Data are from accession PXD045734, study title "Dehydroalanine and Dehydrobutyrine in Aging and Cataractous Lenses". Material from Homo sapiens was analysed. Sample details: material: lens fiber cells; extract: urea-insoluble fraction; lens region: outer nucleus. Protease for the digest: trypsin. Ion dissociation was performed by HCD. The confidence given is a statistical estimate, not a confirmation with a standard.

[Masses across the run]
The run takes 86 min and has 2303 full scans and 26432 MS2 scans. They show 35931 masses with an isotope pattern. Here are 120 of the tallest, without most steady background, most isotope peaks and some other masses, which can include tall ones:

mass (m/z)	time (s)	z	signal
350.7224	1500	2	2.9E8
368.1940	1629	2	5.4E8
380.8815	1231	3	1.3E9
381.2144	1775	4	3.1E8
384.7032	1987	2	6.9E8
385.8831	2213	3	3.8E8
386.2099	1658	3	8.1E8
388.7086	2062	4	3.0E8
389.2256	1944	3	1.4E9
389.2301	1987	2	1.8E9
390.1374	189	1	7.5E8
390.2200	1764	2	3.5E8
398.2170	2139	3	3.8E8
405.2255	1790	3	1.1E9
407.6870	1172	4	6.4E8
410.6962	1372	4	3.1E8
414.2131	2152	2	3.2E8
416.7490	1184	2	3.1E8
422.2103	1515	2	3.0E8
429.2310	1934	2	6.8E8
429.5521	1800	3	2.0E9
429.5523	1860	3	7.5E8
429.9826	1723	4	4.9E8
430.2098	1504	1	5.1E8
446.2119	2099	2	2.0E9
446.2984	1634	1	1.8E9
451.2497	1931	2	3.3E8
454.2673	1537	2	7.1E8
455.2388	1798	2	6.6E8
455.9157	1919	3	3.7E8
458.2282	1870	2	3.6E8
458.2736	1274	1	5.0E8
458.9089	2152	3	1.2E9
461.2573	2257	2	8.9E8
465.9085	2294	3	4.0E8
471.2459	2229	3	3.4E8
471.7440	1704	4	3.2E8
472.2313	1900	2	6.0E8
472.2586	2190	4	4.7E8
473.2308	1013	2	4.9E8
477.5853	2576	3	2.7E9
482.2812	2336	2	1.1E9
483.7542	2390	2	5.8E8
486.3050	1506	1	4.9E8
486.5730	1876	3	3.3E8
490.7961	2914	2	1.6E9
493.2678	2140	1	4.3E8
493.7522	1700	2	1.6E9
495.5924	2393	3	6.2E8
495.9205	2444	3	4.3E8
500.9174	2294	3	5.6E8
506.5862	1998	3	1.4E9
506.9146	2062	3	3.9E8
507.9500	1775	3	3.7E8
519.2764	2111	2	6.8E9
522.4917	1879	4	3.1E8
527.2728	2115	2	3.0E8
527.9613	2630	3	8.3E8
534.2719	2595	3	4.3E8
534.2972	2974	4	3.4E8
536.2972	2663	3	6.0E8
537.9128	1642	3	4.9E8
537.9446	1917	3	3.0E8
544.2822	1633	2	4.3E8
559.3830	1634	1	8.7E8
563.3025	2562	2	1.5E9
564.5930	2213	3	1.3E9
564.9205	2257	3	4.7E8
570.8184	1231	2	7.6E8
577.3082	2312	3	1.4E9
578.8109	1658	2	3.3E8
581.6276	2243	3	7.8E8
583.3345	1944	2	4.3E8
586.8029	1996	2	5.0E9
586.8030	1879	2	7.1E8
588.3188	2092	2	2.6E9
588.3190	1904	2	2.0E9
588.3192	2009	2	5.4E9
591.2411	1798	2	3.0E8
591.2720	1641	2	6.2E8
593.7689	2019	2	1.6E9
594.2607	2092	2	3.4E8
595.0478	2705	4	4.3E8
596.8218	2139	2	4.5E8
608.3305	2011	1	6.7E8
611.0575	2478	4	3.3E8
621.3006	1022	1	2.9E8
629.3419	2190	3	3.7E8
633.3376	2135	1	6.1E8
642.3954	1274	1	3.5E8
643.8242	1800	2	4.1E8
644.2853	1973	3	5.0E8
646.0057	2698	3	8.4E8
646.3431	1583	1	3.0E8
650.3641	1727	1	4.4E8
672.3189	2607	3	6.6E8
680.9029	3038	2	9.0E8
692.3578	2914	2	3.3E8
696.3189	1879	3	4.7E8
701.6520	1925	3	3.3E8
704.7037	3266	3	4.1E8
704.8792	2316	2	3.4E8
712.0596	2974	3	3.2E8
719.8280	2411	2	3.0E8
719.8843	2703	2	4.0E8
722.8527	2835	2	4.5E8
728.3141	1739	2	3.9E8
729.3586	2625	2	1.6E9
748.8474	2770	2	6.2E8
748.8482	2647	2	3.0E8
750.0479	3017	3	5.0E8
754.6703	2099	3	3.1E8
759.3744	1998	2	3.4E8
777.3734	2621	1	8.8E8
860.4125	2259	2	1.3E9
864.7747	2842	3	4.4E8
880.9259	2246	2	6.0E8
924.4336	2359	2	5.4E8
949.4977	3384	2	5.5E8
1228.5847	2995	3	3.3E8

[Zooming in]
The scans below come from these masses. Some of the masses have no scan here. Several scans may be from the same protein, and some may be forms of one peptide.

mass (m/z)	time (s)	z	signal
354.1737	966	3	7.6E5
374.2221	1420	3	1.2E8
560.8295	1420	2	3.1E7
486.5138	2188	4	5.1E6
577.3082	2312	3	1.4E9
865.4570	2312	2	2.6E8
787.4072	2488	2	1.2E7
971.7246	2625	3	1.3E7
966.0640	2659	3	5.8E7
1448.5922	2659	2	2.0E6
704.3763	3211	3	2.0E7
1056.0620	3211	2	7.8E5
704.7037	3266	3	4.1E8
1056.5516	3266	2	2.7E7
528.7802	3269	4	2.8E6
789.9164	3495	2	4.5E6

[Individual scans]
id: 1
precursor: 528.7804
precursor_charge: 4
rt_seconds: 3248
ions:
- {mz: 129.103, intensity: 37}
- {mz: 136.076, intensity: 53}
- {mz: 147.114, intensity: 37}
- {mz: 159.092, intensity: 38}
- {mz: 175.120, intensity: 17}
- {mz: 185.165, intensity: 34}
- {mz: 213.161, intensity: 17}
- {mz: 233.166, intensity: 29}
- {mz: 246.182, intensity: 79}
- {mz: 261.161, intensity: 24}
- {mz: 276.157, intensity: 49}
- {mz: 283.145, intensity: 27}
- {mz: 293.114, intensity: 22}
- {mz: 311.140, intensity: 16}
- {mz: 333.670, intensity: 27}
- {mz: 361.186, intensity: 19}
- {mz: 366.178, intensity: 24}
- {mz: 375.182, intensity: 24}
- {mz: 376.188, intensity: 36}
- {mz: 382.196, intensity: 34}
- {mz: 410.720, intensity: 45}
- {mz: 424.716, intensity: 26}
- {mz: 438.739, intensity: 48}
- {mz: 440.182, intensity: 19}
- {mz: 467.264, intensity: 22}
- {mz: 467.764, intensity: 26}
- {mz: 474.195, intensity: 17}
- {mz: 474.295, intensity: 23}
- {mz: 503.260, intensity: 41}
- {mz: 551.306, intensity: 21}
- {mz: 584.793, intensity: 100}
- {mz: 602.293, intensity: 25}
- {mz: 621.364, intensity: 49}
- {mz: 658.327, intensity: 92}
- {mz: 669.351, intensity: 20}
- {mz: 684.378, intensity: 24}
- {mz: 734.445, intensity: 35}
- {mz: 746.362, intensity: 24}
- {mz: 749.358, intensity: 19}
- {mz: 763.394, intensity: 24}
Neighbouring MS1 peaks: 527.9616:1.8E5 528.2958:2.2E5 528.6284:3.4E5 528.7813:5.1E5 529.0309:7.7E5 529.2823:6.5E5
Labelled peaks: 136.076 -> imm Y; 159.092 -> imm W; 175.120 -> y(1); 185.165 -> a(2); 213.161 -> b(2); 233.166 -> internal IF-CO; 261.161 -> internal IF; 276.157 -> y(4)(2+); 283.145 -> internal FY-CO; 293.114 -> internal YE; 311.140 -> internal FY; 333.670 -> y(5)(2+); 382.196 -> y(6)(2+); 438.739 -> y(7)(2+); 440.182 -> internal FYE; 503.260 -> y(8)(2+); 551.306 -> y(4); 584.793 -> y(9)(2+); 658.327 -> y(10)(2+); 684.378 -> b(6); 746.362 -> y(6)-NH3; 763.394 -> y(6)
Potential peptides:
1. VLEGVWIFYELPN(+0.98)YRGR [very strong]
Protein: Gamma-crystallin S (CRYGS, P22914)

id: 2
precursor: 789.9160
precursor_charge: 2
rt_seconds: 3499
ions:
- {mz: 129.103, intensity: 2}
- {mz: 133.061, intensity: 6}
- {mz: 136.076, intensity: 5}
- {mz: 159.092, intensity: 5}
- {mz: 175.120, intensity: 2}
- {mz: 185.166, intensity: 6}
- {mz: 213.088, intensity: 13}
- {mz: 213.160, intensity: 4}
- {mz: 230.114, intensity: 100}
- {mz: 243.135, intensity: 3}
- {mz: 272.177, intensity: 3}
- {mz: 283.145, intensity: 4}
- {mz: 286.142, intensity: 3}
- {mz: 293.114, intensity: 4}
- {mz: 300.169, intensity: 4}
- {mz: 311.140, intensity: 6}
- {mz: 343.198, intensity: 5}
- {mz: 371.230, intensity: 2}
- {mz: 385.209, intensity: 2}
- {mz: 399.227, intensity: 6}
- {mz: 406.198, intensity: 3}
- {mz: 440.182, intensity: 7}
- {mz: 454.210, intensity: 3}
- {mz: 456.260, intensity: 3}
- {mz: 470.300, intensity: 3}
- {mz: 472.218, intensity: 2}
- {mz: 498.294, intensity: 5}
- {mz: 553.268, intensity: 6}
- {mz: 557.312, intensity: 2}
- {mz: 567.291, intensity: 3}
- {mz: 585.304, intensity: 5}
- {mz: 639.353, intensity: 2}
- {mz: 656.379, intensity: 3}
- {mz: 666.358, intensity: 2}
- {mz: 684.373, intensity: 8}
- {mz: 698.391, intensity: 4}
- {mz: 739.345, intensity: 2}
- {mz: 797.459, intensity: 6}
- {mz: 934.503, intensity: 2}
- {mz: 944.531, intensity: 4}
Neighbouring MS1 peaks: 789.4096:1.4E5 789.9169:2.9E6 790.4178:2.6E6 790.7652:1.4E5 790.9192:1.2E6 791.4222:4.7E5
Relative to scan 1, the neutral mass is about 533.28 Da lighter. Recurring here: scan 1's b(2) and b(6). Shifted by that mass: scan 1's y(6) to 230.114 (y(2) here).
Labelled peaks: 133.061 -> y(1); 136.076 -> imm Y; 159.092 -> imm W; 185.166 -> a(2); 213.088 -> y(2)-NH3; 213.160 -> b(2); 230.114 -> y(2); 243.135 -> internal LE; 272.177 -> internal WI-CO; 283.145 -> internal FY-CO; 286.142 -> internal EGV; 293.114 -> internal YE; 300.169 -> internal WI; 311.140 -> internal FY; 343.198 -> y(3); 371.230 -> a(4); 399.227 -> b(4); 406.198 -> internal YEL; 440.182 -> internal FYE; 456.260 -> internal GVWI; 470.300 -> a(5); 472.218 -> internal EGVW; 498.294 -> b(5); 553.268 -> internal IFYE; 656.379 -> a(6); 666.358 -> b(6)-H2O; 684.373 -> b(6); 797.459 -> b(7); 944.531 -> b(8)
Potential peptides:
1. VLEGVWIFYELPN [very strong]
Protein: Gamma-crystallin S (CRYGS, P22914)

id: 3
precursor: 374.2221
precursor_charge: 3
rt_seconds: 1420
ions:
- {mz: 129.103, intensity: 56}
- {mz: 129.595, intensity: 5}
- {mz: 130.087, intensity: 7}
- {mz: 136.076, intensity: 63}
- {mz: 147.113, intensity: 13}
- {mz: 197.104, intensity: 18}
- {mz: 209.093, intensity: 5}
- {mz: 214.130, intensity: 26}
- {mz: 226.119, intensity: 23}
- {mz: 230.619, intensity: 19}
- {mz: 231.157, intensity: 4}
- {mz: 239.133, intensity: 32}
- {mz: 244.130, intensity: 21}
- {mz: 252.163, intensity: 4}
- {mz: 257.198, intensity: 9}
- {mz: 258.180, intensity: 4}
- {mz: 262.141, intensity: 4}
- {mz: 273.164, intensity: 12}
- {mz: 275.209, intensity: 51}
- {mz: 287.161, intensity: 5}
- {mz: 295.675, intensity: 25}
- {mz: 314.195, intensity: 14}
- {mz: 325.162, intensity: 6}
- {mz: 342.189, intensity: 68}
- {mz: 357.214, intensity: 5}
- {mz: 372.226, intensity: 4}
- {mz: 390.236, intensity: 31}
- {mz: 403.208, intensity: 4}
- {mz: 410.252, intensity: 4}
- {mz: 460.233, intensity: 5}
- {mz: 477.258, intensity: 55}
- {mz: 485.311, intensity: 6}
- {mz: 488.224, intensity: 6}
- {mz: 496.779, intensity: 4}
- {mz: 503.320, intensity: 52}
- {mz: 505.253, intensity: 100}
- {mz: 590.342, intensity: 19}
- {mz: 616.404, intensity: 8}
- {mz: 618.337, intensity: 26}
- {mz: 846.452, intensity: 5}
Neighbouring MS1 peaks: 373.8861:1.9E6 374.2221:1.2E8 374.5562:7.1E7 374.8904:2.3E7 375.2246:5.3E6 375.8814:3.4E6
Labelled peaks: 129.103 -> y(1)-H2O; 129.595 -> y(2)-NH3(2+); 130.087 -> y(1)-NH3; 136.076 -> imm Y; 147.113 -> y(1); 197.104 -> b(2)-NH3; 214.130 -> b(2); 244.130 -> internal DK; 252.163 -> y(4)(2+); 257.198 -> y(2)-H2O; 258.180 -> y(2)-NH3; 275.209 -> y(2); 314.195 -> a(3); 325.162 -> b(3)-NH3; 342.189 -> b(3); 357.214 -> internal LDK; 372.226 -> y(3)-H2O; 390.236 -> y(3); 477.258 -> a(4); 485.311 -> y(4)-H2O; 488.224 -> b(4)-NH3; 503.320 -> y(4); 505.253 -> b(4); 590.342 -> a(5); 616.404 -> y(5); 618.337 -> b(5); 846.452 -> b(7)
Potential peptides:
1. GRQYLLDKK [very strong]
Protein: Gamma-crystallin S (CRYGS, P22914)

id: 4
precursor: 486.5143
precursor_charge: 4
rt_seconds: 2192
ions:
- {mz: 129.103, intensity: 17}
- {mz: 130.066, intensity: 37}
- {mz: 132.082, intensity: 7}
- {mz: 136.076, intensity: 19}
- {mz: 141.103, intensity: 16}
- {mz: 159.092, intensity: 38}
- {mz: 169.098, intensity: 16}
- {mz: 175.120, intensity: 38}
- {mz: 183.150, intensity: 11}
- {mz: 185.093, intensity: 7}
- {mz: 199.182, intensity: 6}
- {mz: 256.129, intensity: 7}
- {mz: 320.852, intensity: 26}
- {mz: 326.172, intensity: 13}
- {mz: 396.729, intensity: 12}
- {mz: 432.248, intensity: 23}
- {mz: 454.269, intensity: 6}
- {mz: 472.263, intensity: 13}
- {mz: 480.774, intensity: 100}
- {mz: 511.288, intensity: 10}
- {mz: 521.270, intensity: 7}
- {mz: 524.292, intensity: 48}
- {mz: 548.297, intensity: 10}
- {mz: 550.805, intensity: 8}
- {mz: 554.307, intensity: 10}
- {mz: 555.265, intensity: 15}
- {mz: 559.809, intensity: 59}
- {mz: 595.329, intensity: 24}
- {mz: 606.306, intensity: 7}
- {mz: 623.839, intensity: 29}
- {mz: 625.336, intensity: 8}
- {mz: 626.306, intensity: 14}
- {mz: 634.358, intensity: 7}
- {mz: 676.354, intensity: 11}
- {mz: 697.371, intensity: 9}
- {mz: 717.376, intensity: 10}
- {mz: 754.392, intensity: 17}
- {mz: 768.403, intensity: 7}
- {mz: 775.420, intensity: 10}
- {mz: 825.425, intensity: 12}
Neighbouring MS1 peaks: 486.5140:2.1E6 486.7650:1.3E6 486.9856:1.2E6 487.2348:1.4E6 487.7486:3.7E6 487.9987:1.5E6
Labelled peaks: 141.103 -> internal PA-CO; 159.092 -> imm W; 169.098 -> internal PA; 175.120 -> y(1); 185.093 -> internal SP; 256.129 -> internal ASP; 320.852 -> y(8)(3+); 326.172 -> internal PID; 396.729 -> y(6)(2+); 432.248 -> y(7)(2+); 472.263 -> y(8)-NH3(2+); 480.774 -> y(8)(2+); 511.288 -> b(4); 524.292 -> y(9)(2+); 548.297 -> y(4)-NH3; 550.805 -> y(10)-H2O(2+); 559.809 -> y(10)(2+); 595.329 -> y(11)(2+); 623.839 -> y(12)(2+); 676.354 -> y(5)-NH3; 697.371 -> b(5); 754.392 -> b(6); 775.420 -> y(6)-NH3; 825.425 -> b(7)
Potential peptides:
1. (+57.02)-KPIDWGAASPAVQSFRR [weak]
2. KPID(+57.02)WGAASPAVQSFRR [very weak]
The site of the modification is ambiguous.
Protein: Gamma-crystallin S (CRYGS, P22914), if the peptide is right

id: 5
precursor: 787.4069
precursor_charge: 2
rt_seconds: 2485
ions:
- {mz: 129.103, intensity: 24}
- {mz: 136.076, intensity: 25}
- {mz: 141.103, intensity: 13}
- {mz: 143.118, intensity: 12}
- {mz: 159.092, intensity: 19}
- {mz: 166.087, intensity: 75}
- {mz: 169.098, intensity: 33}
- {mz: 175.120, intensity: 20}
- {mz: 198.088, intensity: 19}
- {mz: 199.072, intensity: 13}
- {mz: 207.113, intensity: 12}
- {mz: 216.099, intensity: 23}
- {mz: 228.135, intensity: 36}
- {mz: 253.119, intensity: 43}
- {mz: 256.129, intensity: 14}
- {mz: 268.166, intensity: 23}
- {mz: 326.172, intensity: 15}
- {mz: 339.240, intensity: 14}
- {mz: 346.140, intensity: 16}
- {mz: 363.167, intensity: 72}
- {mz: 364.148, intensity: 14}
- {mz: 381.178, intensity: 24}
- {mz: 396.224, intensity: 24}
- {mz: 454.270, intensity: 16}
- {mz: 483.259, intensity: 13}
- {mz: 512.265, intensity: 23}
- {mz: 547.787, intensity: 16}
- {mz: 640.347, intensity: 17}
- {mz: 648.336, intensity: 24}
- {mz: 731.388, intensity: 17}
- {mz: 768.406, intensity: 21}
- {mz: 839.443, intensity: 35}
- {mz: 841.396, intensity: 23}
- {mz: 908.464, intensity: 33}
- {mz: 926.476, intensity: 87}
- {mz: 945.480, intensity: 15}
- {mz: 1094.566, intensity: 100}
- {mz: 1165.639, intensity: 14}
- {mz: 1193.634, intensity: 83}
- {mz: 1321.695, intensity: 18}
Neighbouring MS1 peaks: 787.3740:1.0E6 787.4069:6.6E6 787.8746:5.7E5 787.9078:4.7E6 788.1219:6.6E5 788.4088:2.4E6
Labelled peaks: 141.103 -> internal PA-CO; 159.092 -> imm W; 166.087 -> y(1); 169.098 -> internal PA; 198.088 -> internal QS-H2O; 216.099 -> internal QS; 228.135 -> internal VQ; 253.119 -> y(2); 256.129 -> internal ASP; 268.166 -> internal PAV; 326.172 -> internal PID; 339.240 -> b(3); 363.167 -> y(3)-H2O; 364.148 -> y(3)-NH3; 381.178 -> y(3); 396.224 -> internal PAVQ; 454.270 -> b(4); 483.259 -> internal PAVQS; 512.265 -> b(10)(2+); 547.787 -> b(11)(2+); 640.347 -> b(5); 648.336 -> y(6); 768.406 -> b(7); 839.443 -> b(8); 908.464 -> b(9)-H2O; 926.476 -> b(9); 1094.566 -> b(11); 1165.639 -> a(12); 1193.634 -> b(12); 1321.695 -> b(13)
Potential peptides:
1. KPIDWGAASPAVQSF [very strong]
Protein: Gamma-crystallin S (CRYGS, P22914)

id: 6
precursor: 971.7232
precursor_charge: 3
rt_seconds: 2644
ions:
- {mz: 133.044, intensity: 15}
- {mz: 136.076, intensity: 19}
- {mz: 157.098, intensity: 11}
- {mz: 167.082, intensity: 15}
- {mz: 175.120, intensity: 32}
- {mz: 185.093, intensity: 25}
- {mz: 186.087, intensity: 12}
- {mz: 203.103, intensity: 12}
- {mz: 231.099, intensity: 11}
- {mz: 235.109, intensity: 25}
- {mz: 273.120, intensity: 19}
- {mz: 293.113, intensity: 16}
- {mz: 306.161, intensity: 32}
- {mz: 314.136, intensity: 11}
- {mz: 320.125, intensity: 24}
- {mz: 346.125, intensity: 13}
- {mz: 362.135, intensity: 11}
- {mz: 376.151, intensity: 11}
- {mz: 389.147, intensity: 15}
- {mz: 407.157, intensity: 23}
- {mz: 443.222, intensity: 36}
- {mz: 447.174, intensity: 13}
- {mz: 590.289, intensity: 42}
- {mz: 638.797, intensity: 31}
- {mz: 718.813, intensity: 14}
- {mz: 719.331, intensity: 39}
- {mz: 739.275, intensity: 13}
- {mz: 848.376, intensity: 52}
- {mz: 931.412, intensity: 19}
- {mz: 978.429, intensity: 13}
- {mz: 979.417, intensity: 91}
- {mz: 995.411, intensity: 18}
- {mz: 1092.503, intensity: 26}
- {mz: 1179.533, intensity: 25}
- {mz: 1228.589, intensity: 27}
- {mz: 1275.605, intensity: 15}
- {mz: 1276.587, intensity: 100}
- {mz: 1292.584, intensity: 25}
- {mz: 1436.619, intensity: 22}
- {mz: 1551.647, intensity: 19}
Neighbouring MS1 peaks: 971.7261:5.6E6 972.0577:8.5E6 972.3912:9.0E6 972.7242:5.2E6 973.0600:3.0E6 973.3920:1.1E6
Labelled peaks: 133.044 -> imm C(cam); 136.076 -> imm Y; 157.098 -> internal PS-CO; 167.082 -> internal PS-H2O; 175.120 -> y(1); 185.093 -> internal PS; 186.087 -> internal GQ; 203.103 -> internal TT; 231.099 -> internal ET; 235.109 -> internal FS; 273.120 -> internal SGQ; 293.113 -> internal YE; 306.161 -> y(2); 320.125 -> b(3); 346.125 -> internal TED; 389.147 -> b(4)-H2O; 407.157 -> b(4); 443.222 -> y(3); 447.174 -> internal TTED; 590.289 -> y(4); 638.797 -> y(10)(2+); 718.813 -> y(11)(2+); 719.331 -> y(5); 739.275 -> b(7); 848.376 -> y(6); 979.417 -> y(7); 1092.503 -> y(8); 1179.533 -> y(9); 1276.587 -> y(10); 1436.619 -> y(11); 1551.647 -> y(12)
Potential peptides:
1. GDFSGQM(+15.99)YETTEDC(+57.02)PSIMEQ(+0.98)FHMR [very strong]
Protein: Gamma-crystallin S (CRYGS, P22914)

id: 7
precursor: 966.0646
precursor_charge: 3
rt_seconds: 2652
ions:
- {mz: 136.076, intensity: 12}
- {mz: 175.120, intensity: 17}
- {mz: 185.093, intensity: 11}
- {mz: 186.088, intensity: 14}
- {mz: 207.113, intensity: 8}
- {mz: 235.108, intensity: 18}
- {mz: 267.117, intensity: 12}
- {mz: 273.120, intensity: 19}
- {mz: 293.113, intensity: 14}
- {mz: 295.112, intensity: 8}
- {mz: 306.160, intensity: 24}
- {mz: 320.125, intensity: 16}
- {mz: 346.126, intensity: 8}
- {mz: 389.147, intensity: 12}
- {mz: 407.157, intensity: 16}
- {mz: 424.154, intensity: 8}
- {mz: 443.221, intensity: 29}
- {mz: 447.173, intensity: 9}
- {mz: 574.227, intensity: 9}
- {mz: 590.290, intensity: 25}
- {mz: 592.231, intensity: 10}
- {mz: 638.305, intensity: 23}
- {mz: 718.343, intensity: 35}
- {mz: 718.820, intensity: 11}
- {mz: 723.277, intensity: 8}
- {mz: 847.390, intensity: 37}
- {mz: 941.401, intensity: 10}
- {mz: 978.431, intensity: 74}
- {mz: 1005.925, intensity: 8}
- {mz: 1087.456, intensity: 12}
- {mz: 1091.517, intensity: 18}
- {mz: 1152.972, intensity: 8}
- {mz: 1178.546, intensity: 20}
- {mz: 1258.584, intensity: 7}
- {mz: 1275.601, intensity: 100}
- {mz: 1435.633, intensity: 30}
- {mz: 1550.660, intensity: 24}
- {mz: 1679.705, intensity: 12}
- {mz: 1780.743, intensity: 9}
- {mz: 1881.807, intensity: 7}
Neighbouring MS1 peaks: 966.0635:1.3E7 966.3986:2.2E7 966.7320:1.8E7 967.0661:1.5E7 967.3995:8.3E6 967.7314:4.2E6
Relative to scan 6, the neutral mass is about 16.98 Da lighter. Recurring here: that scan's b(3), b(4), y(1), y(2), y(3) and y(4).
Labelled peaks: 136.076 -> imm Y; 175.120 -> y(1); 185.093 -> internal PS; 186.088 -> internal GQ; 207.113 -> internal FS-CO; 235.108 -> internal FS; 267.117 -> internal MY-CO; 273.120 -> internal SGQ; 293.113 -> internal YE; 295.112 -> internal MY; 306.160 -> y(2); 320.125 -> b(3); 346.126 -> internal TED; 389.147 -> b(4)-H2O; 407.157 -> b(4); 424.154 -> internal MYE; 443.221 -> y(3); 447.173 -> internal TTED; 574.227 -> b(6)-H2O; 590.290 -> y(4); 638.305 -> y(10)(2+); 718.343 -> y(5); 723.277 -> b(7); 847.390 -> y(6); 941.401 -> y(15)(2+); 978.431 -> y(7); 1005.925 -> y(16)(2+); 1087.456 -> y(17)(2+); 1091.517 -> y(8); 1152.972 -> y(18)(2+); 1178.546 -> y(9); 1258.584 -> y(10)-NH3; 1275.601 -> y(10); 1435.633 -> y(11); 1550.660 -> y(12); 1679.705 -> y(13); 1780.743 -> y(14); 1881.807 -> y(15)
Potential peptides:
1. GDFSGQMYETTEDC(+57.02)PSIMEQFHMR [very strong]
Protein: Gamma-crystallin S (CRYGS, P22914)

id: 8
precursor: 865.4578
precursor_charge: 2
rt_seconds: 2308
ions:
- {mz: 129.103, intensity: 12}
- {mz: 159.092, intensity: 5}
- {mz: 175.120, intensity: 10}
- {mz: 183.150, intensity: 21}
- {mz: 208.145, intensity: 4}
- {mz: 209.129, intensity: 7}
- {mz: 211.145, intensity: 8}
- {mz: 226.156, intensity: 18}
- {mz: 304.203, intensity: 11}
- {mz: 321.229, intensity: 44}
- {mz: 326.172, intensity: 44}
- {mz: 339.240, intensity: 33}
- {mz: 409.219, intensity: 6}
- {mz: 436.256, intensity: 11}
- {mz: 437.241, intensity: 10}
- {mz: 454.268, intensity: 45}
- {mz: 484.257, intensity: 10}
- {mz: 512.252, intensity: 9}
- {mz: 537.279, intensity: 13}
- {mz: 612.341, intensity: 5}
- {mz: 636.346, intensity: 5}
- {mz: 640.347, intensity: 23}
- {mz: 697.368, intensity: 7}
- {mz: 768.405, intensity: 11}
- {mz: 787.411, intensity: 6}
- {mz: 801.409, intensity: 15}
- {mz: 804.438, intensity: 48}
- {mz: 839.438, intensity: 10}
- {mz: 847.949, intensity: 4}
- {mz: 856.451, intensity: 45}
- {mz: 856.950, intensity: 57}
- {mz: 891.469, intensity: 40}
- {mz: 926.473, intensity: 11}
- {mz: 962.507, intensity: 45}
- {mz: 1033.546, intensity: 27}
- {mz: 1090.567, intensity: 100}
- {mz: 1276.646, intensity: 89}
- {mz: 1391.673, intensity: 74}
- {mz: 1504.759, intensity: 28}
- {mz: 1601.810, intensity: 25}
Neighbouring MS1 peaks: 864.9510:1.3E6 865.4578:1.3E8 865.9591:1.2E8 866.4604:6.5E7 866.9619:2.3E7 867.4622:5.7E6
Against scan 5, this peptide measures about 156.10 Da heavier. Shared peaks include that scan's b(3), b(4), b(5), b(7), b(8) and b(9). Shifted by that mass: scan 5's y(2) to 409.219 (y(3) here), y(3) to 537.279 (y(4) here), y(6) to 804.438 (y(7) here).
Labelled peaks: 159.092 -> imm W; 175.120 -> y(1); 183.150 -> internal PI-CO; 208.145 -> b(2)-H2O; 209.129 -> b(2)-NH3; 211.145 -> internal PI; 226.156 -> b(2); 321.229 -> b(3)-H2O; 326.172 -> internal PID; 339.240 -> b(3); 409.219 -> y(3); 436.256 -> b(4)-H2O; 437.241 -> b(4)-NH3; 454.268 -> b(4); 512.252 -> internal PIDW; 537.279 -> y(4); 636.346 -> y(5); 640.347 -> b(5); 697.368 -> b(6); 768.405 -> b(7); 787.411 -> y(7)-NH3; 801.409 -> y(15)(2+); 804.438 -> y(7); 839.438 -> b(8); 856.451 -> p-H2O(2+); 856.950 -> p-NH3(2+); 891.469 -> y(8); 926.473 -> b(9); 962.507 -> y(9); 1033.546 -> y(10); 1090.567 -> y(11); 1276.646 -> y(12); 1391.673 -> y(13); 1504.759 -> y(14); 1601.810 -> y(15)
Potential peptides:
1. KPIDWGAASPAVQSFR [very strong]
Protein: Gamma-crystallin S (CRYGS, P22914)

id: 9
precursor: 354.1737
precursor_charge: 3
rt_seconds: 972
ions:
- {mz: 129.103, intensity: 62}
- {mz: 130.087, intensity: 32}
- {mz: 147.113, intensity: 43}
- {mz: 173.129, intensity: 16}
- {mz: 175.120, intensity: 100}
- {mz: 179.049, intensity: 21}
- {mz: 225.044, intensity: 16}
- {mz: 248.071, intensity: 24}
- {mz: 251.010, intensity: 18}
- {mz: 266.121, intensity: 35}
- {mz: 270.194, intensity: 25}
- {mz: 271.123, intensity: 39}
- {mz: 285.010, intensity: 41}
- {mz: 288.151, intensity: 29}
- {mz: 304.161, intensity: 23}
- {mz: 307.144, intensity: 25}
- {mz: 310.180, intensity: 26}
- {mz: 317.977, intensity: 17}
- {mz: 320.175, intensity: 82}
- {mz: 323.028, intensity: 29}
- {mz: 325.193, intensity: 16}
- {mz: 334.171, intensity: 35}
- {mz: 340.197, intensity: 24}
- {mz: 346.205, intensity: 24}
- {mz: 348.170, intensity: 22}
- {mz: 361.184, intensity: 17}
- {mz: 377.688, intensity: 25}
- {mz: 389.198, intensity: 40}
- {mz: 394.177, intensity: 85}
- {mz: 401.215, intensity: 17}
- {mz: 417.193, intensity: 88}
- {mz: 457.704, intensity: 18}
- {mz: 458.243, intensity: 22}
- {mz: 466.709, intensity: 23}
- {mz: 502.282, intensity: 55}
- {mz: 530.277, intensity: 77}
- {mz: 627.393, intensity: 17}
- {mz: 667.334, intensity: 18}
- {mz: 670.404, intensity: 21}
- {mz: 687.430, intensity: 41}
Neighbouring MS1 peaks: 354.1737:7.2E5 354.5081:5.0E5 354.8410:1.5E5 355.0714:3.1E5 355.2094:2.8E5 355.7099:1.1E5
Labelled peaks: 129.103 -> y(1)-H2O; 130.087 -> y(1)-NH3; 147.113 -> y(1); 248.071 -> internal SC(+57.02); 266.121 -> y(4)(2+); 271.123 -> b(2)-NH3; 288.151 -> b(2); 307.144 -> y(2); 334.171 -> b(5)(2+); 348.170 -> p-H2O(3+); 377.688 -> b(6)(2+); 389.198 -> a(3); 394.177 -> y(3); 417.193 -> b(3); 457.704 -> b(7)(2+); 502.282 -> a(4); 530.277 -> b(4); 667.334 -> b(5)
Potential peptides:
1. MREIHSC(+57.02)K [very strong]
Protein: Gamma-crystallin S (CRYGS, P22914)

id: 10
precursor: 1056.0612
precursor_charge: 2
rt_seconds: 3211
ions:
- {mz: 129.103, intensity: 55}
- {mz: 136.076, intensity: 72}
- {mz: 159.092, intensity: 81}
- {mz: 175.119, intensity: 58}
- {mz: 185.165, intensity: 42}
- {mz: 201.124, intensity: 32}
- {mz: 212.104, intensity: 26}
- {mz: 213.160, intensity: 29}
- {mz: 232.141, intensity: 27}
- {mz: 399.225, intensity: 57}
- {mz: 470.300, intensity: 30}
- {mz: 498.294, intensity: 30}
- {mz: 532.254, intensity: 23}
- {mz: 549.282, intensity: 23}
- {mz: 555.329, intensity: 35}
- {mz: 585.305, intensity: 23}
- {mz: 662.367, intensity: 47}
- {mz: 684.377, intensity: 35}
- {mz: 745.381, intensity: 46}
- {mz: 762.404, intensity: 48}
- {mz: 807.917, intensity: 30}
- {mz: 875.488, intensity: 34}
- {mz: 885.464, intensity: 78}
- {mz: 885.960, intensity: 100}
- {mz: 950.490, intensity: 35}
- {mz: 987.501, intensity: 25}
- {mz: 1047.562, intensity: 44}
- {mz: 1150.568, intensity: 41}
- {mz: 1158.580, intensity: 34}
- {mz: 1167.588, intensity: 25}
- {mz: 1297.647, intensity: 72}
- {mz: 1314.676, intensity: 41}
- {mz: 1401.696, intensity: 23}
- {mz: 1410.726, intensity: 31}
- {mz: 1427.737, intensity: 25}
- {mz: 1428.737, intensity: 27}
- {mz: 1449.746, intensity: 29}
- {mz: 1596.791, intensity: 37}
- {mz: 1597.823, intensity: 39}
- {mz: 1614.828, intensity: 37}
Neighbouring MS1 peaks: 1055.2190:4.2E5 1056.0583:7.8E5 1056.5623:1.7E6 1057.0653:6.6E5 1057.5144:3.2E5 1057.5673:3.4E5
Relative to scan 1, the neutral mass is about 0.98 Da lighter. Recurring here: that scan's b(2), b(6) and y(1). Moved by the same mass: scan 1's y(6) to 762.404.
Labelled peaks: 136.076 -> imm Y; 159.092 -> imm W; 175.119 -> y(1); 185.165 -> a(2); 212.104 -> internal PN; 213.160 -> b(2); 232.141 -> y(2); 399.225 -> b(4); 470.300 -> a(5); 498.294 -> b(5); 684.377 -> b(6); 745.381 -> y(6)-NH3; 762.404 -> y(6); 875.488 -> y(7); 885.464 -> y(14)(2+); 885.960 -> y(14)(2+) isotope; 987.501 -> y(8)-NH3; 1150.568 -> y(9)-NH3; 1167.588 -> y(9); 1297.647 -> y(10)-NH3; 1410.726 -> y(11)-NH3; 1427.737 -> y(11); 1428.737 -> y(11) isotope; 1596.791 -> y(12)-NH3
Potential peptides:
1. VLEGVWIFYELPNYRGR [very strong]
Protein: Gamma-crystallin S (CRYGS, P22914)

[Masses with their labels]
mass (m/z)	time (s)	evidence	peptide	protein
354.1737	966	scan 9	MREIHSC(+57.02)K	CRYGS
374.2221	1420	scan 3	GRQYLLDKK	CRYGS
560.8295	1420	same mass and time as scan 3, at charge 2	GRQYLLDKK	CRYGS
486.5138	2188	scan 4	(+57.02)-KPIDWGAASPAVQSFRR (only a guess)	CRYGS, if the peptide is right
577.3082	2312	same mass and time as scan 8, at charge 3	KPIDWGAASPAVQSFR	CRYGS
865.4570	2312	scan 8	KPIDWGAASPAVQSFR	CRYGS
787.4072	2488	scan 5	KPIDWGAASPAVQSF	CRYGS
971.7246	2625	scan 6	GDFSGQM(+15.99)YETTEDC(+57.02)PSIMEQ(+0.98)FHMR	CRYGS
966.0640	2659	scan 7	GDFSGQMYETTEDC(+57.02)PSIMEQFHMR	CRYGS
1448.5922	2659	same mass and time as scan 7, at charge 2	GDFSGQMYETTEDC(+57.02)PSIMEQFHMR	CRYGS
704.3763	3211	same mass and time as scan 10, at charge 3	VLEGVWIFYELPNYRGR	CRYGS
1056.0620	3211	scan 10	VLEGVWIFYELPNYRGR	CRYGS
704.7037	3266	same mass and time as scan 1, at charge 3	VLEGVWIFYELPN(+0.98)YRGR	CRYGS
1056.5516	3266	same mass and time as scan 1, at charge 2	VLEGVWIFYELPN(+0.98)YRGR	CRYGS
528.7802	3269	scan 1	VLEGVWIFYELPN(+0.98)YRGR	CRYGS
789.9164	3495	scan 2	VLEGVWIFYELPN	CRYGS

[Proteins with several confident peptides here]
- Scans 1, 2, 3, 5, 6, 7, 8, 9 and 10: 7 peptides of Gamma-crystallin S (CRYGS, P22914). These scans cover residues 102-155 and 159-174 of its 178 residues. Scan 4 may belong here too.